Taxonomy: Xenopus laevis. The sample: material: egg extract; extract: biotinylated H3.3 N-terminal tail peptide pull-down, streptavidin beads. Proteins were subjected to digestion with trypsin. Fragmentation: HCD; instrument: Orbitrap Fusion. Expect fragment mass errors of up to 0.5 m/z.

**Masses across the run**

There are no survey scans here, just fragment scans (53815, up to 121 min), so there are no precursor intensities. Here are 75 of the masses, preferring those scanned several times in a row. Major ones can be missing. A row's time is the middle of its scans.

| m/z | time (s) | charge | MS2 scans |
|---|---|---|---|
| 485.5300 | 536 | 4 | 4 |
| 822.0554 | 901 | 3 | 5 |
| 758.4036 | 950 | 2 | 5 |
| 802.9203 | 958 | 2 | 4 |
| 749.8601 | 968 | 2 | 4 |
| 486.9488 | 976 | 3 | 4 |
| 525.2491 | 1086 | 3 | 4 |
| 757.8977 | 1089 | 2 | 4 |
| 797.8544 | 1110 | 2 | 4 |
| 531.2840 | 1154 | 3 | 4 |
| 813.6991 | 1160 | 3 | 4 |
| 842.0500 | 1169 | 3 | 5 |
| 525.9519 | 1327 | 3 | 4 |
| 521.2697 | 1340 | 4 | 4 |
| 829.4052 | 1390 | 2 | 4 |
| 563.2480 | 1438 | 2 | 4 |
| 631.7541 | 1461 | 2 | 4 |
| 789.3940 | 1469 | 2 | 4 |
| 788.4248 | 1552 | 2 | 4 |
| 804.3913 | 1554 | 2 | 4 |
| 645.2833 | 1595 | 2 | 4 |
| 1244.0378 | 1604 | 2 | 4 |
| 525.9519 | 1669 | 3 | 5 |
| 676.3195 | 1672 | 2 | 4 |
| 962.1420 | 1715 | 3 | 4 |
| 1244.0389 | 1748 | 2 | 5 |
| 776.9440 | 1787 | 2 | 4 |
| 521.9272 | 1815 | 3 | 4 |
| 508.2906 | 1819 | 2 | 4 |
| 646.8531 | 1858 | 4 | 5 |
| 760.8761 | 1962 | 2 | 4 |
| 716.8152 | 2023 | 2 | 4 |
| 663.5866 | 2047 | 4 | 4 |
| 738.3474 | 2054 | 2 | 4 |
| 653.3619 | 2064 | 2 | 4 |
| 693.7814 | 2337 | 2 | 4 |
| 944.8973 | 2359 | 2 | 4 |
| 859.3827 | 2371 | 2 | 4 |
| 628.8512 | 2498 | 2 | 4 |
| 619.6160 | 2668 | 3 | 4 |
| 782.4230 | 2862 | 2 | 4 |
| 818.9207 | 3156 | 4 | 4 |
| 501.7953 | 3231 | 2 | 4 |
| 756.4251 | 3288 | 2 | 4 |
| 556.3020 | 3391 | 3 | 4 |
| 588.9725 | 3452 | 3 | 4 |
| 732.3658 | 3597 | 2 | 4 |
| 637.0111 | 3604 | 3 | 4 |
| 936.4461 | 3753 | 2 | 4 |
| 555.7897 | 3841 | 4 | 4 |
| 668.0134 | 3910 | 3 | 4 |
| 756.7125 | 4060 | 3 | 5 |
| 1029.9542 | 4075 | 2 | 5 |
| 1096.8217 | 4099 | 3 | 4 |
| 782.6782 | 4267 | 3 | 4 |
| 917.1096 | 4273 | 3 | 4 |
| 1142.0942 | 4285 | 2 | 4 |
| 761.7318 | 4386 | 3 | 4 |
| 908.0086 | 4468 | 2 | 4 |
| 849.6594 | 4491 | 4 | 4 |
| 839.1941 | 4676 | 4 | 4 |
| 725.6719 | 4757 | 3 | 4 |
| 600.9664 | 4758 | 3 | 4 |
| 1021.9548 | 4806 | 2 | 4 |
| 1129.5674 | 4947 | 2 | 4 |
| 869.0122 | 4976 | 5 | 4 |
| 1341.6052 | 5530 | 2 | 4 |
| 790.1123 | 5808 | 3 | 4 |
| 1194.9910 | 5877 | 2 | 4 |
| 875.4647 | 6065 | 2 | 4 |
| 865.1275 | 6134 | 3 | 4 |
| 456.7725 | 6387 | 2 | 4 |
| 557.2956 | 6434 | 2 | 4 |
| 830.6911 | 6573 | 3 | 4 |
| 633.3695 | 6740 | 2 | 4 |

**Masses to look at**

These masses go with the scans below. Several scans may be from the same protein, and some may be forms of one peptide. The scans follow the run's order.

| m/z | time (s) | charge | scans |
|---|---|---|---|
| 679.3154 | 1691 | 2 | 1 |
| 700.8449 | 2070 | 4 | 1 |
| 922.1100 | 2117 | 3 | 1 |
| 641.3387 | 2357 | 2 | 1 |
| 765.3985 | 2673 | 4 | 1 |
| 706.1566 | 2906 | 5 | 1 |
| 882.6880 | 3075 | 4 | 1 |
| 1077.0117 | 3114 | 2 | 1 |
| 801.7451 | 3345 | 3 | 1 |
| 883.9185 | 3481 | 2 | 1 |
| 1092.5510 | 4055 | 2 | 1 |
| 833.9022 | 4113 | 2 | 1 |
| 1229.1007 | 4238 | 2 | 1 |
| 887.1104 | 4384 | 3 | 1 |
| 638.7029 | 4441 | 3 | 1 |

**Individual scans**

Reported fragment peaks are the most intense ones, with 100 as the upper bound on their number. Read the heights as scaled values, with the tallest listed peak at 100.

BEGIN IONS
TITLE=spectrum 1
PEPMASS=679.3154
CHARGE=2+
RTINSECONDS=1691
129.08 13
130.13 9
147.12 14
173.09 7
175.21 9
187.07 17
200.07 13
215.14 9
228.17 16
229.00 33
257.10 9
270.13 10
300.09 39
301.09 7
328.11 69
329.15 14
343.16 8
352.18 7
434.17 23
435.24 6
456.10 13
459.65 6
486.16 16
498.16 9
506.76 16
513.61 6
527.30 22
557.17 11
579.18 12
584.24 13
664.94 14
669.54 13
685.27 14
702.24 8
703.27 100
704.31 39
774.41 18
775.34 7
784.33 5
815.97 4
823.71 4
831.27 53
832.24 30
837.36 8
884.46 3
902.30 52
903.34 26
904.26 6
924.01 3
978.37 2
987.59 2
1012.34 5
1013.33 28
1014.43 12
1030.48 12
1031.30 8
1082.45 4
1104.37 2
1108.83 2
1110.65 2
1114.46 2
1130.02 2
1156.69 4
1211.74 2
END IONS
What each peak is:
129.08: y1-H2O
147.12: y1
200.07: y2-H2O
229.00: b2
300.09: a3
328.11: b3
343.16: y7-H2O 2+
352.18: y7 2+
434.17: y4
435.24: y4 isotope
456.10: b4
527.30: b5
584.24: b6
685.27: y7-H2O
703.27: y7
704.31: y7 isotope
774.41: y8
775.34: y8 isotope
831.27: y9
832.24: y9 isotope
884.46: y10-H2O
902.30: y10
903.34: y10 isotope
1012.34: y11-H2O
1013.33: y11-NH3
1014.43: y11-NH3 isotope
1030.48: y11
1031.30: y11 isotope
Top hit: [Acetyl]-ADVQAGAPGDSEAK
Assignment confidence: 99%

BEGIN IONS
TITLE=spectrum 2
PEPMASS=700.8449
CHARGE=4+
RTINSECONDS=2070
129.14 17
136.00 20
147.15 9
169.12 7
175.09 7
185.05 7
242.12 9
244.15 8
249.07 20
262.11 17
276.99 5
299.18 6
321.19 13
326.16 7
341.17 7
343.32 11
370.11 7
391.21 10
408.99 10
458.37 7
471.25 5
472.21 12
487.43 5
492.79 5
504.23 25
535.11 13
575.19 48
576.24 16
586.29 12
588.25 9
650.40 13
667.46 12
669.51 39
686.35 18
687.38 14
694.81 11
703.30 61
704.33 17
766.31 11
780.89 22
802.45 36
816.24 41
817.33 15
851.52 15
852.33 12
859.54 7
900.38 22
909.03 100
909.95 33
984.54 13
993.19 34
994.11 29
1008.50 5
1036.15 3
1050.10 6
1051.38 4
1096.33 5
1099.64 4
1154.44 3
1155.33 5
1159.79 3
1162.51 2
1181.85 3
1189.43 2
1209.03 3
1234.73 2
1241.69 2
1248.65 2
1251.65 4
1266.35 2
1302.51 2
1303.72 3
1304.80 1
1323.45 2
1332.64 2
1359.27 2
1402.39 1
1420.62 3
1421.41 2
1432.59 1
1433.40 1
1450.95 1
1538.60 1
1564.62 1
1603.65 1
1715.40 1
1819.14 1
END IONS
What each peak is:
175.09: y1
185.05: b2
244.15: y2-H2O
262.11: y2
299.18: b3
370.11: a4
391.21: y3
492.79: y9 2+
504.23: y4
535.11: b5
575.19: y5
576.24: y5 isotope
586.29: y11 2+
686.35: y6-NH3
703.30: y6
704.33: y6 isotope
766.31: b22 3+
816.24: y7 or b15 2+
851.52: b16 2+
900.38: b17-NH3 2+ or b17-H2O 2+
909.03: b17 2+
984.54: y9
993.19: b19 2+
1051.38: b10
1099.64: y10
1251.65: y23 2+
1302.51: b12
Top hit: LANVHQATSENHEQAADPAIQALESR
Assignment confidence: 99%

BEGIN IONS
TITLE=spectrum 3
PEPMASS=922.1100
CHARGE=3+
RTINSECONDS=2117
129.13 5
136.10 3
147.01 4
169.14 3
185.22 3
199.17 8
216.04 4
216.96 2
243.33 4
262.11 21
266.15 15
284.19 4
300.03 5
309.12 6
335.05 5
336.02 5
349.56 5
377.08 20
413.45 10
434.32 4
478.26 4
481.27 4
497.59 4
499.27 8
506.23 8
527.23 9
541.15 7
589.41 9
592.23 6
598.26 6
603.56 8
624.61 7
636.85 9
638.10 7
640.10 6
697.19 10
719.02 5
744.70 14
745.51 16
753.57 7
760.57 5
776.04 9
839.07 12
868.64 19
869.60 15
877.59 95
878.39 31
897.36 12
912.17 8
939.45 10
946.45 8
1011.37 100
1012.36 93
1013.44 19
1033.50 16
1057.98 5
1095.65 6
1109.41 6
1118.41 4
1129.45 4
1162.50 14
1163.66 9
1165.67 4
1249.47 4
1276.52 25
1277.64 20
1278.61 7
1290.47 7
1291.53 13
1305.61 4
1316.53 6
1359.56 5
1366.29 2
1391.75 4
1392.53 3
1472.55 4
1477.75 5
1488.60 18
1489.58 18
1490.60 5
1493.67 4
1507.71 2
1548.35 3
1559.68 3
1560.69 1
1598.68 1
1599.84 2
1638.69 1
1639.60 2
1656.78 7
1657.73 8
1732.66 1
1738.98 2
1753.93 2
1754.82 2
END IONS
What each peak is:
216.04: a2
262.11: y2
377.08: y3
413.45: b8 2+
506.23: b10 2+
527.23: b5
589.41: y5
598.26: b6
697.19: b7
744.70: y13 2+
877.59: y16 2+
946.45: y8
1011.37: b10
1033.50: y9
1162.50: y10
1163.66: y10 isotope
1276.52: b13
1277.64: b13 isotope
1290.47: y11
1488.60: y13
1489.58: y13 isotope
1559.68: y14
1560.69: y14 isotope
1656.78: y15
1657.73: y15 isotope
Top hit: SRAPDAVQADPPAPTQESNNELVDSR
Assignment confidence: 99%

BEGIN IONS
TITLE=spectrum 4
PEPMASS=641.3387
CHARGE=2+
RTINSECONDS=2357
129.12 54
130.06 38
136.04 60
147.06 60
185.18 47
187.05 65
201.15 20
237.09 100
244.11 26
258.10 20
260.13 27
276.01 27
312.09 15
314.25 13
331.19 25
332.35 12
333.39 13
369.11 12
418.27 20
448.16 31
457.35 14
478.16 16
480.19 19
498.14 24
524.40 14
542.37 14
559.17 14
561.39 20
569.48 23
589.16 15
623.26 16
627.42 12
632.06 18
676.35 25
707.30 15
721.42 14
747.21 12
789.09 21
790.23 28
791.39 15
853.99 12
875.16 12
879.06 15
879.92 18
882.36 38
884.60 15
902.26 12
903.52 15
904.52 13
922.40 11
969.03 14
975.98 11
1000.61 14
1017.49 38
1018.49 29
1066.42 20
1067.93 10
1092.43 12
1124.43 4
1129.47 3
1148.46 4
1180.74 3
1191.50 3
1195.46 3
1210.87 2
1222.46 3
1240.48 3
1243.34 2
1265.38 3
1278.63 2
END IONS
What each peak is:
129.12: y1-H2O
136.04: immonium Y
147.06: y1
237.09: a2
448.16: y4
561.39: y5
589.16: b5-NH3
676.35: y6
903.52: y8
1017.49: y9
1018.49: y9 isotope
1180.74: y10
Top hit: TYNNLDITVTK
Assignment confidence: 99%

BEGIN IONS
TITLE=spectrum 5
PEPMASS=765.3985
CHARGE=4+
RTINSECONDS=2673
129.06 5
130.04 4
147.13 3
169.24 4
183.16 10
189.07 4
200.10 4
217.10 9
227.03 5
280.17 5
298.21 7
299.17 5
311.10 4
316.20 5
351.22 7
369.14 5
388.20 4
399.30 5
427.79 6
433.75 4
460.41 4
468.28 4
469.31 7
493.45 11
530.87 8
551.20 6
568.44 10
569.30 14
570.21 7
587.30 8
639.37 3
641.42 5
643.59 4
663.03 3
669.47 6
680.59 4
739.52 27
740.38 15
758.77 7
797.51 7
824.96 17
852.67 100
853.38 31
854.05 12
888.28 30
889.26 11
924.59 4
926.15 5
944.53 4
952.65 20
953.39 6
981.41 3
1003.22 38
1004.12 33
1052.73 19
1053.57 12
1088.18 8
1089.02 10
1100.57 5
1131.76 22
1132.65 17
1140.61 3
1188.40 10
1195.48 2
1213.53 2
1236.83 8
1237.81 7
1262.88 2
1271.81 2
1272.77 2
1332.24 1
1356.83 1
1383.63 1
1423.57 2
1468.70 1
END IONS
What each peak is:
189.07: b2
388.20: b4
569.30: b6-H2O
587.30: b6
641.42: y12 2+
739.52: y14 2+
797.51: b8
824.96: y24 3+
852.67: y16 2+
888.28: y17 2+
952.65: y18 2+
1003.22: y19 2+
1052.73: y20 2+
1088.18: y21 2+
1131.76: y22 2+
1188.40: y23 2+
1236.83: y24 2+
Top hit: TSQAQAPISAVTEAPEPVHTGGVYRPPAAR
Assignment confidence: 99%

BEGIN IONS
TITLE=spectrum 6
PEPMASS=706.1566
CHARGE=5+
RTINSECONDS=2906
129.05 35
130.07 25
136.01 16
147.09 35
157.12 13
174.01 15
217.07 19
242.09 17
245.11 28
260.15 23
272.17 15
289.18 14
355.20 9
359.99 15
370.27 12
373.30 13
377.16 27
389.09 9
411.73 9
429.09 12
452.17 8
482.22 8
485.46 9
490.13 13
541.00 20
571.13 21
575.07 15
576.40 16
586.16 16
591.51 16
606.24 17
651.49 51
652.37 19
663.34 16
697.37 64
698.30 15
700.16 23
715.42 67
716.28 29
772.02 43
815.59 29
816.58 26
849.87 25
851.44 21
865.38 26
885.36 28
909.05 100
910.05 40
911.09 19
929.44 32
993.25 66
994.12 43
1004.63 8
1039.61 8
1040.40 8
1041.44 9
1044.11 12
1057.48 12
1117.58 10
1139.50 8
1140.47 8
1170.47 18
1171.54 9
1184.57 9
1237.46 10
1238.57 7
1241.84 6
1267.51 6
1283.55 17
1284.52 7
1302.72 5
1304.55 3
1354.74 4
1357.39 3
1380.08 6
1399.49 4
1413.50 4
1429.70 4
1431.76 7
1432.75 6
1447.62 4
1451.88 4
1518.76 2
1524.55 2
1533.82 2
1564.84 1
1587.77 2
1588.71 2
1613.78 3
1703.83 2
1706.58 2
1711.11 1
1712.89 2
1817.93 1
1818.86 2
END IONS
Relative to scan 2, this peptide measures about 726.40 Da heavier. Shared peaks include scan 2's b12, b16 2+, b17 2+ and b19 2+. Shifted by that mass: scan 2's y3 to 1117.58 (y9 here), y6 to 1429.70 (y12 here).
What each peak is:
129.05: y1-H2O
147.09: y1
157.12: a2
242.09: y2-H2O
260.15: y2
355.20: y3-H2O
370.27: a4
373.30: y3
651.49: y11 2+
663.34: b6
700.16: b20 3+
715.42: y12 2+
772.02: y13 2+
851.44: b16 2+
909.05: b17 2+
993.25: b19 2+
1039.61: y19-H2O 2+
1044.11: y28 3+
1117.58: y9
1302.72: b12
1304.55: b25-H2O 2+
1429.70: y12
1431.76: b13
Top hit: LANVHQATSENHEQAADPAIQALESRQEDILK
Assignment confidence: 99%

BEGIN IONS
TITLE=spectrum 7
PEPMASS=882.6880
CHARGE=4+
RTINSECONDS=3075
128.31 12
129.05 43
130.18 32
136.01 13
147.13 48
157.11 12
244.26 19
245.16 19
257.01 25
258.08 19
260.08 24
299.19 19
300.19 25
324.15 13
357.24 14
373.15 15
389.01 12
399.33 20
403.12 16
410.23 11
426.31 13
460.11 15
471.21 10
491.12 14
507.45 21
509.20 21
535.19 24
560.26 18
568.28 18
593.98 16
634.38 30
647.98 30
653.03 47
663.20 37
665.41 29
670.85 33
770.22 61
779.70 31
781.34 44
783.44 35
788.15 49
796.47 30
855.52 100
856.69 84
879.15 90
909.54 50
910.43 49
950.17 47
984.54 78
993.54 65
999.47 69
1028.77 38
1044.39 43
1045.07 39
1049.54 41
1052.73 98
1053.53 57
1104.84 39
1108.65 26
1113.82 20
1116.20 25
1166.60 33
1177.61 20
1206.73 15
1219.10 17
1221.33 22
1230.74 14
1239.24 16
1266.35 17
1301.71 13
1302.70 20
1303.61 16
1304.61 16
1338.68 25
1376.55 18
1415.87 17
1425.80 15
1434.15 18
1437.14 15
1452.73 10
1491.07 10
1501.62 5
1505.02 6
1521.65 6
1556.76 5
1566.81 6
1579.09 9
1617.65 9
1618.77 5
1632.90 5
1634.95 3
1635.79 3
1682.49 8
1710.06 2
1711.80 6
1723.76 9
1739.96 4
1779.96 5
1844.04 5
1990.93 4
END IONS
Compared with scan 6, the neutral mass is about 0.98 Da heavier. Shared peaks include that scan's b17 2+, b19 2+, y1, y2, y3 and y28 3+.
What each peak is:
129.05: y1-H2O
147.13: y1
157.11: a2
260.08: y2
299.19: b3
373.15: y3
471.21: y4-NH3
535.19: b5
568.28: b16 3+
781.34: b14 2+
788.15: y21 3+
909.54: b17 2+
984.54: y18 2+
993.54: b19 2+
1044.39: y28 3+
1052.73: b29 3+
1166.60: b11
1230.74: y10
1239.24: y22 2+
1301.71: y11
1556.76: y28-H2O 2+
1634.95: b30 2+
1682.49: b31-H2O 2+
Top hit: LANVHQATSEN[Deamidated]HEQAADPAIQALESRQEDILK
Assignment confidence: 60%
Not ruled out: LANVHQATSENHEQ[Deamidated]AADPAIQALESRQEDILK - 35%

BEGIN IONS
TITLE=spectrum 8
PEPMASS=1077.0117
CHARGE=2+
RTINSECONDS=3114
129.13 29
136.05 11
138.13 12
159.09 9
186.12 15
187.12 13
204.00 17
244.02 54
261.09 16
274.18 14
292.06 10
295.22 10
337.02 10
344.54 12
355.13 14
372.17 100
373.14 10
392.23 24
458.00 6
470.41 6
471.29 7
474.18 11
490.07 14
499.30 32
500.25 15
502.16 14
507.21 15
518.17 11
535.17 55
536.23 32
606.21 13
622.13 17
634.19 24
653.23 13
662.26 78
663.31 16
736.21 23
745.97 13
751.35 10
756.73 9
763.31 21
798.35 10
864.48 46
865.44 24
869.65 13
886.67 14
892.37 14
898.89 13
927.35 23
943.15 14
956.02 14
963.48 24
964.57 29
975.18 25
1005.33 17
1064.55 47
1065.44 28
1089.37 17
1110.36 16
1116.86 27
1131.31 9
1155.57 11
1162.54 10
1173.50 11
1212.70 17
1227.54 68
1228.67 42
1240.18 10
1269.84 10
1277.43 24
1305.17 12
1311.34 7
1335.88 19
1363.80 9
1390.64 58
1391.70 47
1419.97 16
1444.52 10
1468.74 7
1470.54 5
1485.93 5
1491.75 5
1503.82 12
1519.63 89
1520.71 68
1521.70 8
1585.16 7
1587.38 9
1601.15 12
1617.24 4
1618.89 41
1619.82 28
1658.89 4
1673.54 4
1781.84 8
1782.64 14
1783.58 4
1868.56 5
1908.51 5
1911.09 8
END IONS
What each peak is:
129.13: y1-H2O
136.05: immonium Y
244.02: b2
355.13: b3-NH3
372.17: b3
373.14: b3 isotope
499.30: y4
500.25: y4 isotope
507.21: a4
518.17: b4-NH3
535.17: b4
606.21: a5
634.19: b5
662.26: y5
663.31: y5 isotope
763.31: b6
864.48: y7
865.44: y7 isotope
963.48: y8
1064.55: y9
1065.44: y9 isotope
1089.37: b8
1173.50: b9-NH3
1227.54: y10
1228.67: y10 isotope
1390.64: y11
1391.70: y11 isotope
1491.75: b12
1519.63: y12
1520.71: y12 isotope
1618.89: y13
1619.82: y13 isotope
1781.84: y14
Top hit: DQQYVEYYTVSDYPVRK
Assignment confidence: 99%

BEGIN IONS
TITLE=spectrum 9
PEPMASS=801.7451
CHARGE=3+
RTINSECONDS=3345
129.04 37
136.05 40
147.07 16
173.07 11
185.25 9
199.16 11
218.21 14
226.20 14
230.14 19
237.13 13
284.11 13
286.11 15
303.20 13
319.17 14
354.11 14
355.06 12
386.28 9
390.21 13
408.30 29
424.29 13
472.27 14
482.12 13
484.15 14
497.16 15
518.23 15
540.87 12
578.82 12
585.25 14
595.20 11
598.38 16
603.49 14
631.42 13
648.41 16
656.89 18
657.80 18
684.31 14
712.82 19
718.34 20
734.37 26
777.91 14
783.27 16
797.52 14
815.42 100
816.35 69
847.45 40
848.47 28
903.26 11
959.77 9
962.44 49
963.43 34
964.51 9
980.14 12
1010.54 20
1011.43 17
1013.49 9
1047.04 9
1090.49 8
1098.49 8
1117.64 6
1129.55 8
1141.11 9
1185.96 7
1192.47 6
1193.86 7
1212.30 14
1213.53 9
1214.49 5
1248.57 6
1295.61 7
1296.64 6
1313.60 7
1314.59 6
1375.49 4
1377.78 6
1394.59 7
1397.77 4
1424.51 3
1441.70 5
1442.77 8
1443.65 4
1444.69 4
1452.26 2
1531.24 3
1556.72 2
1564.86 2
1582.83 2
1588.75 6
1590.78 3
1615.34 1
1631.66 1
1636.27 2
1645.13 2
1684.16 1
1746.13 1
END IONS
What each peak is:
129.04: y1-H2O
136.05: immonium Y
147.07: y1
218.21: y2
226.20: b2
303.20: b6 2+
319.17: y3
354.11: b3
390.21: y4
408.30: y8 2+
424.29: b8 2+
518.23: y5
631.42: y6
648.41: b12-H2O 2+
657.80: b12 2+
712.82: b13-NH3 2+ or b13-H2O 2+
718.34: y7
734.37: b7
815.42: y8
847.45: b8
962.44: y9
963.43: y9 isotope
1010.54: b9
1090.49: y10
1295.61: b12-H2O
1296.64: b12-H2O isotope
1313.60: b12
1314.59: b12 isotope
1441.70: b13
1556.72: y14
1588.75: b14
Top hit: KPQGPPEIYSDTQFPSLQATAK
Assignment confidence: 99%

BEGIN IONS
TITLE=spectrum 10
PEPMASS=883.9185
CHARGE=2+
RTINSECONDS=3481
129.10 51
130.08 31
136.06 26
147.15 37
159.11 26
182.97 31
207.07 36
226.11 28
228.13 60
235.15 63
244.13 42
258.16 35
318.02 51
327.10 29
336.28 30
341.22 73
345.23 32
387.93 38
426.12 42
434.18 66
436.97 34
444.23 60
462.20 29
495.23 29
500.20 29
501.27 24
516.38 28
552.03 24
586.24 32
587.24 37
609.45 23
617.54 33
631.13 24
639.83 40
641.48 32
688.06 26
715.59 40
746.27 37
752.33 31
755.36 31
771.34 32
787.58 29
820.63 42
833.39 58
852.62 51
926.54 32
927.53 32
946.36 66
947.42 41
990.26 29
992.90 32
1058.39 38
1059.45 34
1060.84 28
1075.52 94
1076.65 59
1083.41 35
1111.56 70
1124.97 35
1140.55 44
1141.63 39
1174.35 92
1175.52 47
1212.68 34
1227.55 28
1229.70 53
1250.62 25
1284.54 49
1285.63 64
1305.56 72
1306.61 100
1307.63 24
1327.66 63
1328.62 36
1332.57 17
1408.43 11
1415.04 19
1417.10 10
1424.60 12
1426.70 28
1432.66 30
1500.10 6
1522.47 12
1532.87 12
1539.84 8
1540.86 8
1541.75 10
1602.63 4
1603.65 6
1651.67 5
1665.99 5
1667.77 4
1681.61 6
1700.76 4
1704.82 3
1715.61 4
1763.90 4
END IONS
What each peak is:
129.10: y1-H2O
147.15: y1
462.20: b5
516.38: y4
631.13: y5
746.27: y6
833.39: y7
946.36: y8
947.42: y8 isotope
1075.52: y9
1076.65: y9 isotope
1174.35: y10
1175.52: y10 isotope
1305.56: y11
1602.63: b15-H2O
1603.65: b15-NH3
Top hit: MGSSVMVEISDDQLQK
Assignment confidence: 99%

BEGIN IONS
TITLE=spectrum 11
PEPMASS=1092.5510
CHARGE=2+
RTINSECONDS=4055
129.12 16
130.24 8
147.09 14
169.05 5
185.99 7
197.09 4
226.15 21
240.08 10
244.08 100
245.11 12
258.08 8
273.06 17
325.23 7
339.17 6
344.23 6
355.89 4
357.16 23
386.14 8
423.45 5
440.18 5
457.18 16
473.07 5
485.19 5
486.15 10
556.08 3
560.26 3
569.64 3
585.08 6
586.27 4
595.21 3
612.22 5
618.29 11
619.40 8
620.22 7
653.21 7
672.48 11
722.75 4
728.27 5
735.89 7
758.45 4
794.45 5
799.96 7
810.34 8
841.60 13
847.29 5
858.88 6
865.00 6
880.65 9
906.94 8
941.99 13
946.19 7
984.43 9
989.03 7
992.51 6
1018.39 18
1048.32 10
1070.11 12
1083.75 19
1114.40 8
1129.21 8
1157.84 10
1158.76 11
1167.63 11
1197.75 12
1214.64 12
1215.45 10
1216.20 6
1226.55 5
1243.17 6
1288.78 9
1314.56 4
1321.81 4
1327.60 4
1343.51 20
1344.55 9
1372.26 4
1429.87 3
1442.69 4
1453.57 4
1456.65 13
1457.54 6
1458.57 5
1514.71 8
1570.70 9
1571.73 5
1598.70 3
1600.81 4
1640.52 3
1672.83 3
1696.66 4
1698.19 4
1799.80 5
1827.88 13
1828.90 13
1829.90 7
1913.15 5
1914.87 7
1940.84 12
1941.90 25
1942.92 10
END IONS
What each peak is:
129.12: y1-H2O
147.09: y1
226.15: y2-H2O
240.08: b3-H2O
244.08: y2
258.08: b3
339.17: y3-H2O
357.16: y3
386.14: b4
440.18: b5-NH3
457.18: b5
486.15: y4
672.48: b12 2+
728.27: y7
799.96: y14 2+
992.51: y18 2+
1018.39: b9
1083.75: prec-H2O 2+
1214.64: b11
1215.45: b11 isotope
1343.51: b12
1344.55: b12 isotope
1456.65: b13
1457.54: b13 isotope
1570.70: b15
1571.73: b15 isotope
1598.70: y14
1799.80: a17
1827.88: b17
1828.90: b17 isotope
1940.84: b18
Top hit: [Acetyl]-ASGQAEEFRPVELGGQELPK
Assignment confidence: 99%

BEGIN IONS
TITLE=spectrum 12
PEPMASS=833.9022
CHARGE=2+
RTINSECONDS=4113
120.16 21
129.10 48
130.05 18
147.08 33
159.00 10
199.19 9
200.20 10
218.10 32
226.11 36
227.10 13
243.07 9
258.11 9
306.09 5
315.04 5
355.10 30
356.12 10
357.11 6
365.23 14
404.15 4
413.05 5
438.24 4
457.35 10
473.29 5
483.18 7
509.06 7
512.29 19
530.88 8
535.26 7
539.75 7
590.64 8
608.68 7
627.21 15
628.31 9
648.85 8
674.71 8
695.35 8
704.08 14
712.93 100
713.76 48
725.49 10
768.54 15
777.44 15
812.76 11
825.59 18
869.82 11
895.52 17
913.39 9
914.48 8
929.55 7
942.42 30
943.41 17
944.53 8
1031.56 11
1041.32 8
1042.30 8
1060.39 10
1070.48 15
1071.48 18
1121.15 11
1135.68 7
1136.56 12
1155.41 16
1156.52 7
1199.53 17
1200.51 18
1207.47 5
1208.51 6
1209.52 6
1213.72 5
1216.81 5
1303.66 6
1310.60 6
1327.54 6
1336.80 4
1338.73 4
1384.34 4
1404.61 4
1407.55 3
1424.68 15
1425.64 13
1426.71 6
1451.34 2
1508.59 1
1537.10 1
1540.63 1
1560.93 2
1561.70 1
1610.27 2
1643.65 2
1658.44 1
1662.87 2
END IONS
What each peak is:
120.16: immonium F
129.10: y1-H2O
147.08: y1
200.20: y2-H2O
218.10: y2
243.07: b2
365.23: y3
512.29: y4
627.21: y5
712.93: y12 2+
725.49: b12 2+ or b6
768.54: y13-H2O 2+
777.44: y13 2+
942.42: y8
943.41: y8 isotope
1070.48: y9
1155.41: b10
1156.52: b10 isotope
1199.53: y10
1310.60: y11-NH3
1327.54: y11
1407.55: y12-NH3
1424.68: y12
1425.64: y12 isotope
Top hit: [Acetyl]-AEPQEKSLDDFFAK
Assignment confidence: 99%

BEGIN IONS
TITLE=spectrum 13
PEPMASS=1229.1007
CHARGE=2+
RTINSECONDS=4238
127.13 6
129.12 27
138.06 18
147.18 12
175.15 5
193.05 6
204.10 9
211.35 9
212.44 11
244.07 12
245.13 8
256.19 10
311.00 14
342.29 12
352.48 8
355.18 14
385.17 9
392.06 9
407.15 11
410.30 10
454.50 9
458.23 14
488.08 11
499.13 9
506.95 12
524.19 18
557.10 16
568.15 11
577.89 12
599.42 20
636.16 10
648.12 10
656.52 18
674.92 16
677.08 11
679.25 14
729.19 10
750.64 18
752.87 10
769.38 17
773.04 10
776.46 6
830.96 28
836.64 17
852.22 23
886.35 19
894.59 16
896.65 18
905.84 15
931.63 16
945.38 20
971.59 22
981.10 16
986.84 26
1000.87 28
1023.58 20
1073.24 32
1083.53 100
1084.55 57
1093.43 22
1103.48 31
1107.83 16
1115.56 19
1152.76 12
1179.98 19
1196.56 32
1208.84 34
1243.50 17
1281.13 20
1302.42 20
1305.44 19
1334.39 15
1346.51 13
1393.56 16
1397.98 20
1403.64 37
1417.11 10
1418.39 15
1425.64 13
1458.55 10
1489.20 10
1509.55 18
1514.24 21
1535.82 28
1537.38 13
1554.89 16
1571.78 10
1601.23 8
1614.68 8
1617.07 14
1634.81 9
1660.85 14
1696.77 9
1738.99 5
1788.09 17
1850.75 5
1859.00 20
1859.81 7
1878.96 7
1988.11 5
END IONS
What each peak is:
175.15: y1
342.29: b3
524.19: y4
599.42: b5
656.52: b6
886.35: b8
1083.53: y9
1084.55: y9 isotope
1196.56: y10
1243.50: b11-H2O
1554.89: y13-NH3
1571.78: y13
1859.00: y16
1859.81: y16 isotope
1988.11: y17
Top hit: IIDKEGDDFEVIPNSNFYVSR
Assignment confidence: 99%

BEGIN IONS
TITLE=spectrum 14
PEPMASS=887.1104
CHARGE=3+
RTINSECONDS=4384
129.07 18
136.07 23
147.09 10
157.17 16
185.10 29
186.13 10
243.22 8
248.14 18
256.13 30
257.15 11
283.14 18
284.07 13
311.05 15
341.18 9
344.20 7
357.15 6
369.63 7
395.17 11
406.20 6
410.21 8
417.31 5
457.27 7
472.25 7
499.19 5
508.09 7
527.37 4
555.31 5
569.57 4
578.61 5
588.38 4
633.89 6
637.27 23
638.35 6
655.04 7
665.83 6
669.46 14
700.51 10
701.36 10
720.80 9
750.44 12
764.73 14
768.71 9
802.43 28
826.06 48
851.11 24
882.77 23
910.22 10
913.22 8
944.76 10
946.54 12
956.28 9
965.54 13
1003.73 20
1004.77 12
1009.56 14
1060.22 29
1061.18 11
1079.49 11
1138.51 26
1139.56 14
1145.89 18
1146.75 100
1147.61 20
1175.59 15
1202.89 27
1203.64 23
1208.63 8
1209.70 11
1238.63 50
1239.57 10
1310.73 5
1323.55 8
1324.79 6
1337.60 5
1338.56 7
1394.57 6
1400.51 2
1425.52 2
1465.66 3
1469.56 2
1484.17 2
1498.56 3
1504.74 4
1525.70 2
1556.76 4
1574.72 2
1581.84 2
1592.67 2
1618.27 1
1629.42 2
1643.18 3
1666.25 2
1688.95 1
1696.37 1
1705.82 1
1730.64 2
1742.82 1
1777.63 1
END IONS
What each peak is:
129.07: y1-H2O
136.07: immonium Y
147.09: y1
248.14: y2
283.14: a2
311.05: b2
395.17: y3
410.21: b3
633.89: b11 2+
637.27: b5
638.35: b5 isotope
669.46: b12 2+
750.44: y6
826.06: y14 2+
946.54: b17-H2O 2+ or y8-H2O
1009.56: b9
1079.49: y9
1138.51: b10
1139.56: b10 isotope
1175.59: y21 2+
1208.63: y10
1337.60: b12
1504.74: y13-NH3
Top hit: YFVARPGAFEQANEDLTNQIFTK
Assignment confidence: 99%

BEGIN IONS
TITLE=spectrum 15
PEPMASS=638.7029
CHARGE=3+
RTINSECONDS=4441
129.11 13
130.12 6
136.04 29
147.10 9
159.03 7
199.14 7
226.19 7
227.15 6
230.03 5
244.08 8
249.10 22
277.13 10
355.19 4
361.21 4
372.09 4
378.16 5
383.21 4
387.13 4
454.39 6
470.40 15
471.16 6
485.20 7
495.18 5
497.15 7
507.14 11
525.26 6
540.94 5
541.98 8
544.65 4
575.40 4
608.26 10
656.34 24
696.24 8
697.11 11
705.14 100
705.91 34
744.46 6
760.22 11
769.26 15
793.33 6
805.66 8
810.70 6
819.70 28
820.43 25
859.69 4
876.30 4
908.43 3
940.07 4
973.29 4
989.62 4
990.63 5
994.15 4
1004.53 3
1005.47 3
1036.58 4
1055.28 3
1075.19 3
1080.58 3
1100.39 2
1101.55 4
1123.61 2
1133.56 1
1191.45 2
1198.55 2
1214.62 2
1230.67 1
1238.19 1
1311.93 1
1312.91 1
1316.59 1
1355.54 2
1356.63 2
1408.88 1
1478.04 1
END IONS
What each peak is:
136.04: immonium Y
249.10: a2
277.13: b2
378.16: b3
470.40: y12 3+
507.14: y13-H2O 3+
575.40: y4
608.26: y10 2+
656.34: y11 2+ or y5-H2O
705.14: y12 2+
744.46: y6-NH3
760.22: y13-H2O 2+
769.26: y13 2+
819.70: y14 2+
876.30: y15 2+
908.43: b8-H2O
1101.55: y9
1311.93: y11
1312.91: y11 isotope
1408.88: y12
Top hit: YLTQPPIILNSVRFPR
Assignment confidence: 99%

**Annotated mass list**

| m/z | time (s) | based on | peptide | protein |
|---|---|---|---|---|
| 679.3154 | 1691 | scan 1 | [Acetyl]-ADVQAGAPGDSEAK | kars1.L |
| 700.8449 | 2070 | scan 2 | LANVHQATSENHEQAADPAIQALESR | aimp2.L |
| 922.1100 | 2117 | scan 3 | SRAPDAVQADPPAPTQESNNELVDSR | a variant or close relative of smc4 |
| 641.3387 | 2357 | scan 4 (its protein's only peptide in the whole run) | TYNNLDITVTK | a variant or close relative of prkag2.S (rests on one peptide) |
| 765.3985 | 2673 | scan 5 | TSQAQAPISAVTEAPEPVHTGGVYRPPAAR | cdv3-a |
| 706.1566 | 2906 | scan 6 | LANVHQATSENHEQAADPAIQALESRQEDILK | aimp2.L |
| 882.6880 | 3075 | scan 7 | LANVHQATSEN[Deamidated]HEQAADPAIQALESRQEDILK (site uncertain) | aimp2.L |
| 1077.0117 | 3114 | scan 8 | DQQYVEYYTVSDYPVRK | Zona pellucida sperm-binding protein 4 (A0A1L8HCZ2) |
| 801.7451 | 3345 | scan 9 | KPQGPPEIYSDTQFPSLQATAK | cdv3-a |
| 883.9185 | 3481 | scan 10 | MGSSVMVEISDDQLQK | smc4 |
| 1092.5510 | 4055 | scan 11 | [Acetyl]-ASGQAEEFRPVELGGQELPK | tprg1.L |
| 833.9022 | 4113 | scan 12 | [Acetyl]-AEPQEKSLDDFFAK | cdv3-a |
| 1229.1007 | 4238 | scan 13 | IIDKEGDDFEVIPNSNFYVSR | smc4 |
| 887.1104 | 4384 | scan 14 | YFVARPGAFEQANEDLTNQIFTK | tprg1.L |
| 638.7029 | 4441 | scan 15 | YLTQPPIILNSVRFPR | Zona pellucida sperm-binding protein 4 (A0A1L8HCZ2) |

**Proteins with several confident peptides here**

- Scans 2, 6 and 7: 2 peptides of Aminoacyl tRNA synthase complex-interacting multifunctional protein 2 (aimp2.L, Q7ZYD7). These scans cover residues 25-56 of its 311 residues.
- Scans 3, 10 and 13: 3 peptides of Structural maintenance of chromosomes protein 4 (smc4, P50532) or of its close relatives.
- Scans 5, 9 and 12: 3 peptides of Protein CDV3 homolog A (cdv3-a, Q7ZYA6). These scans cover residues 2-15, 136-165 and 172-193 of its 240 residues.
- Scans 8 and 15: 2 peptides of Zona pellucida sperm-binding protein 4 (LOC108707913, A0A1L8HCZ2). These scans cover residues 232-247 and 353-369 of its 567 residues.
- Scans 11 and 14: 2 peptides of MGC68514 protein (tprg1.L, Q6P416). These scans cover residues 2-21 and 55-77 of its 264 residues.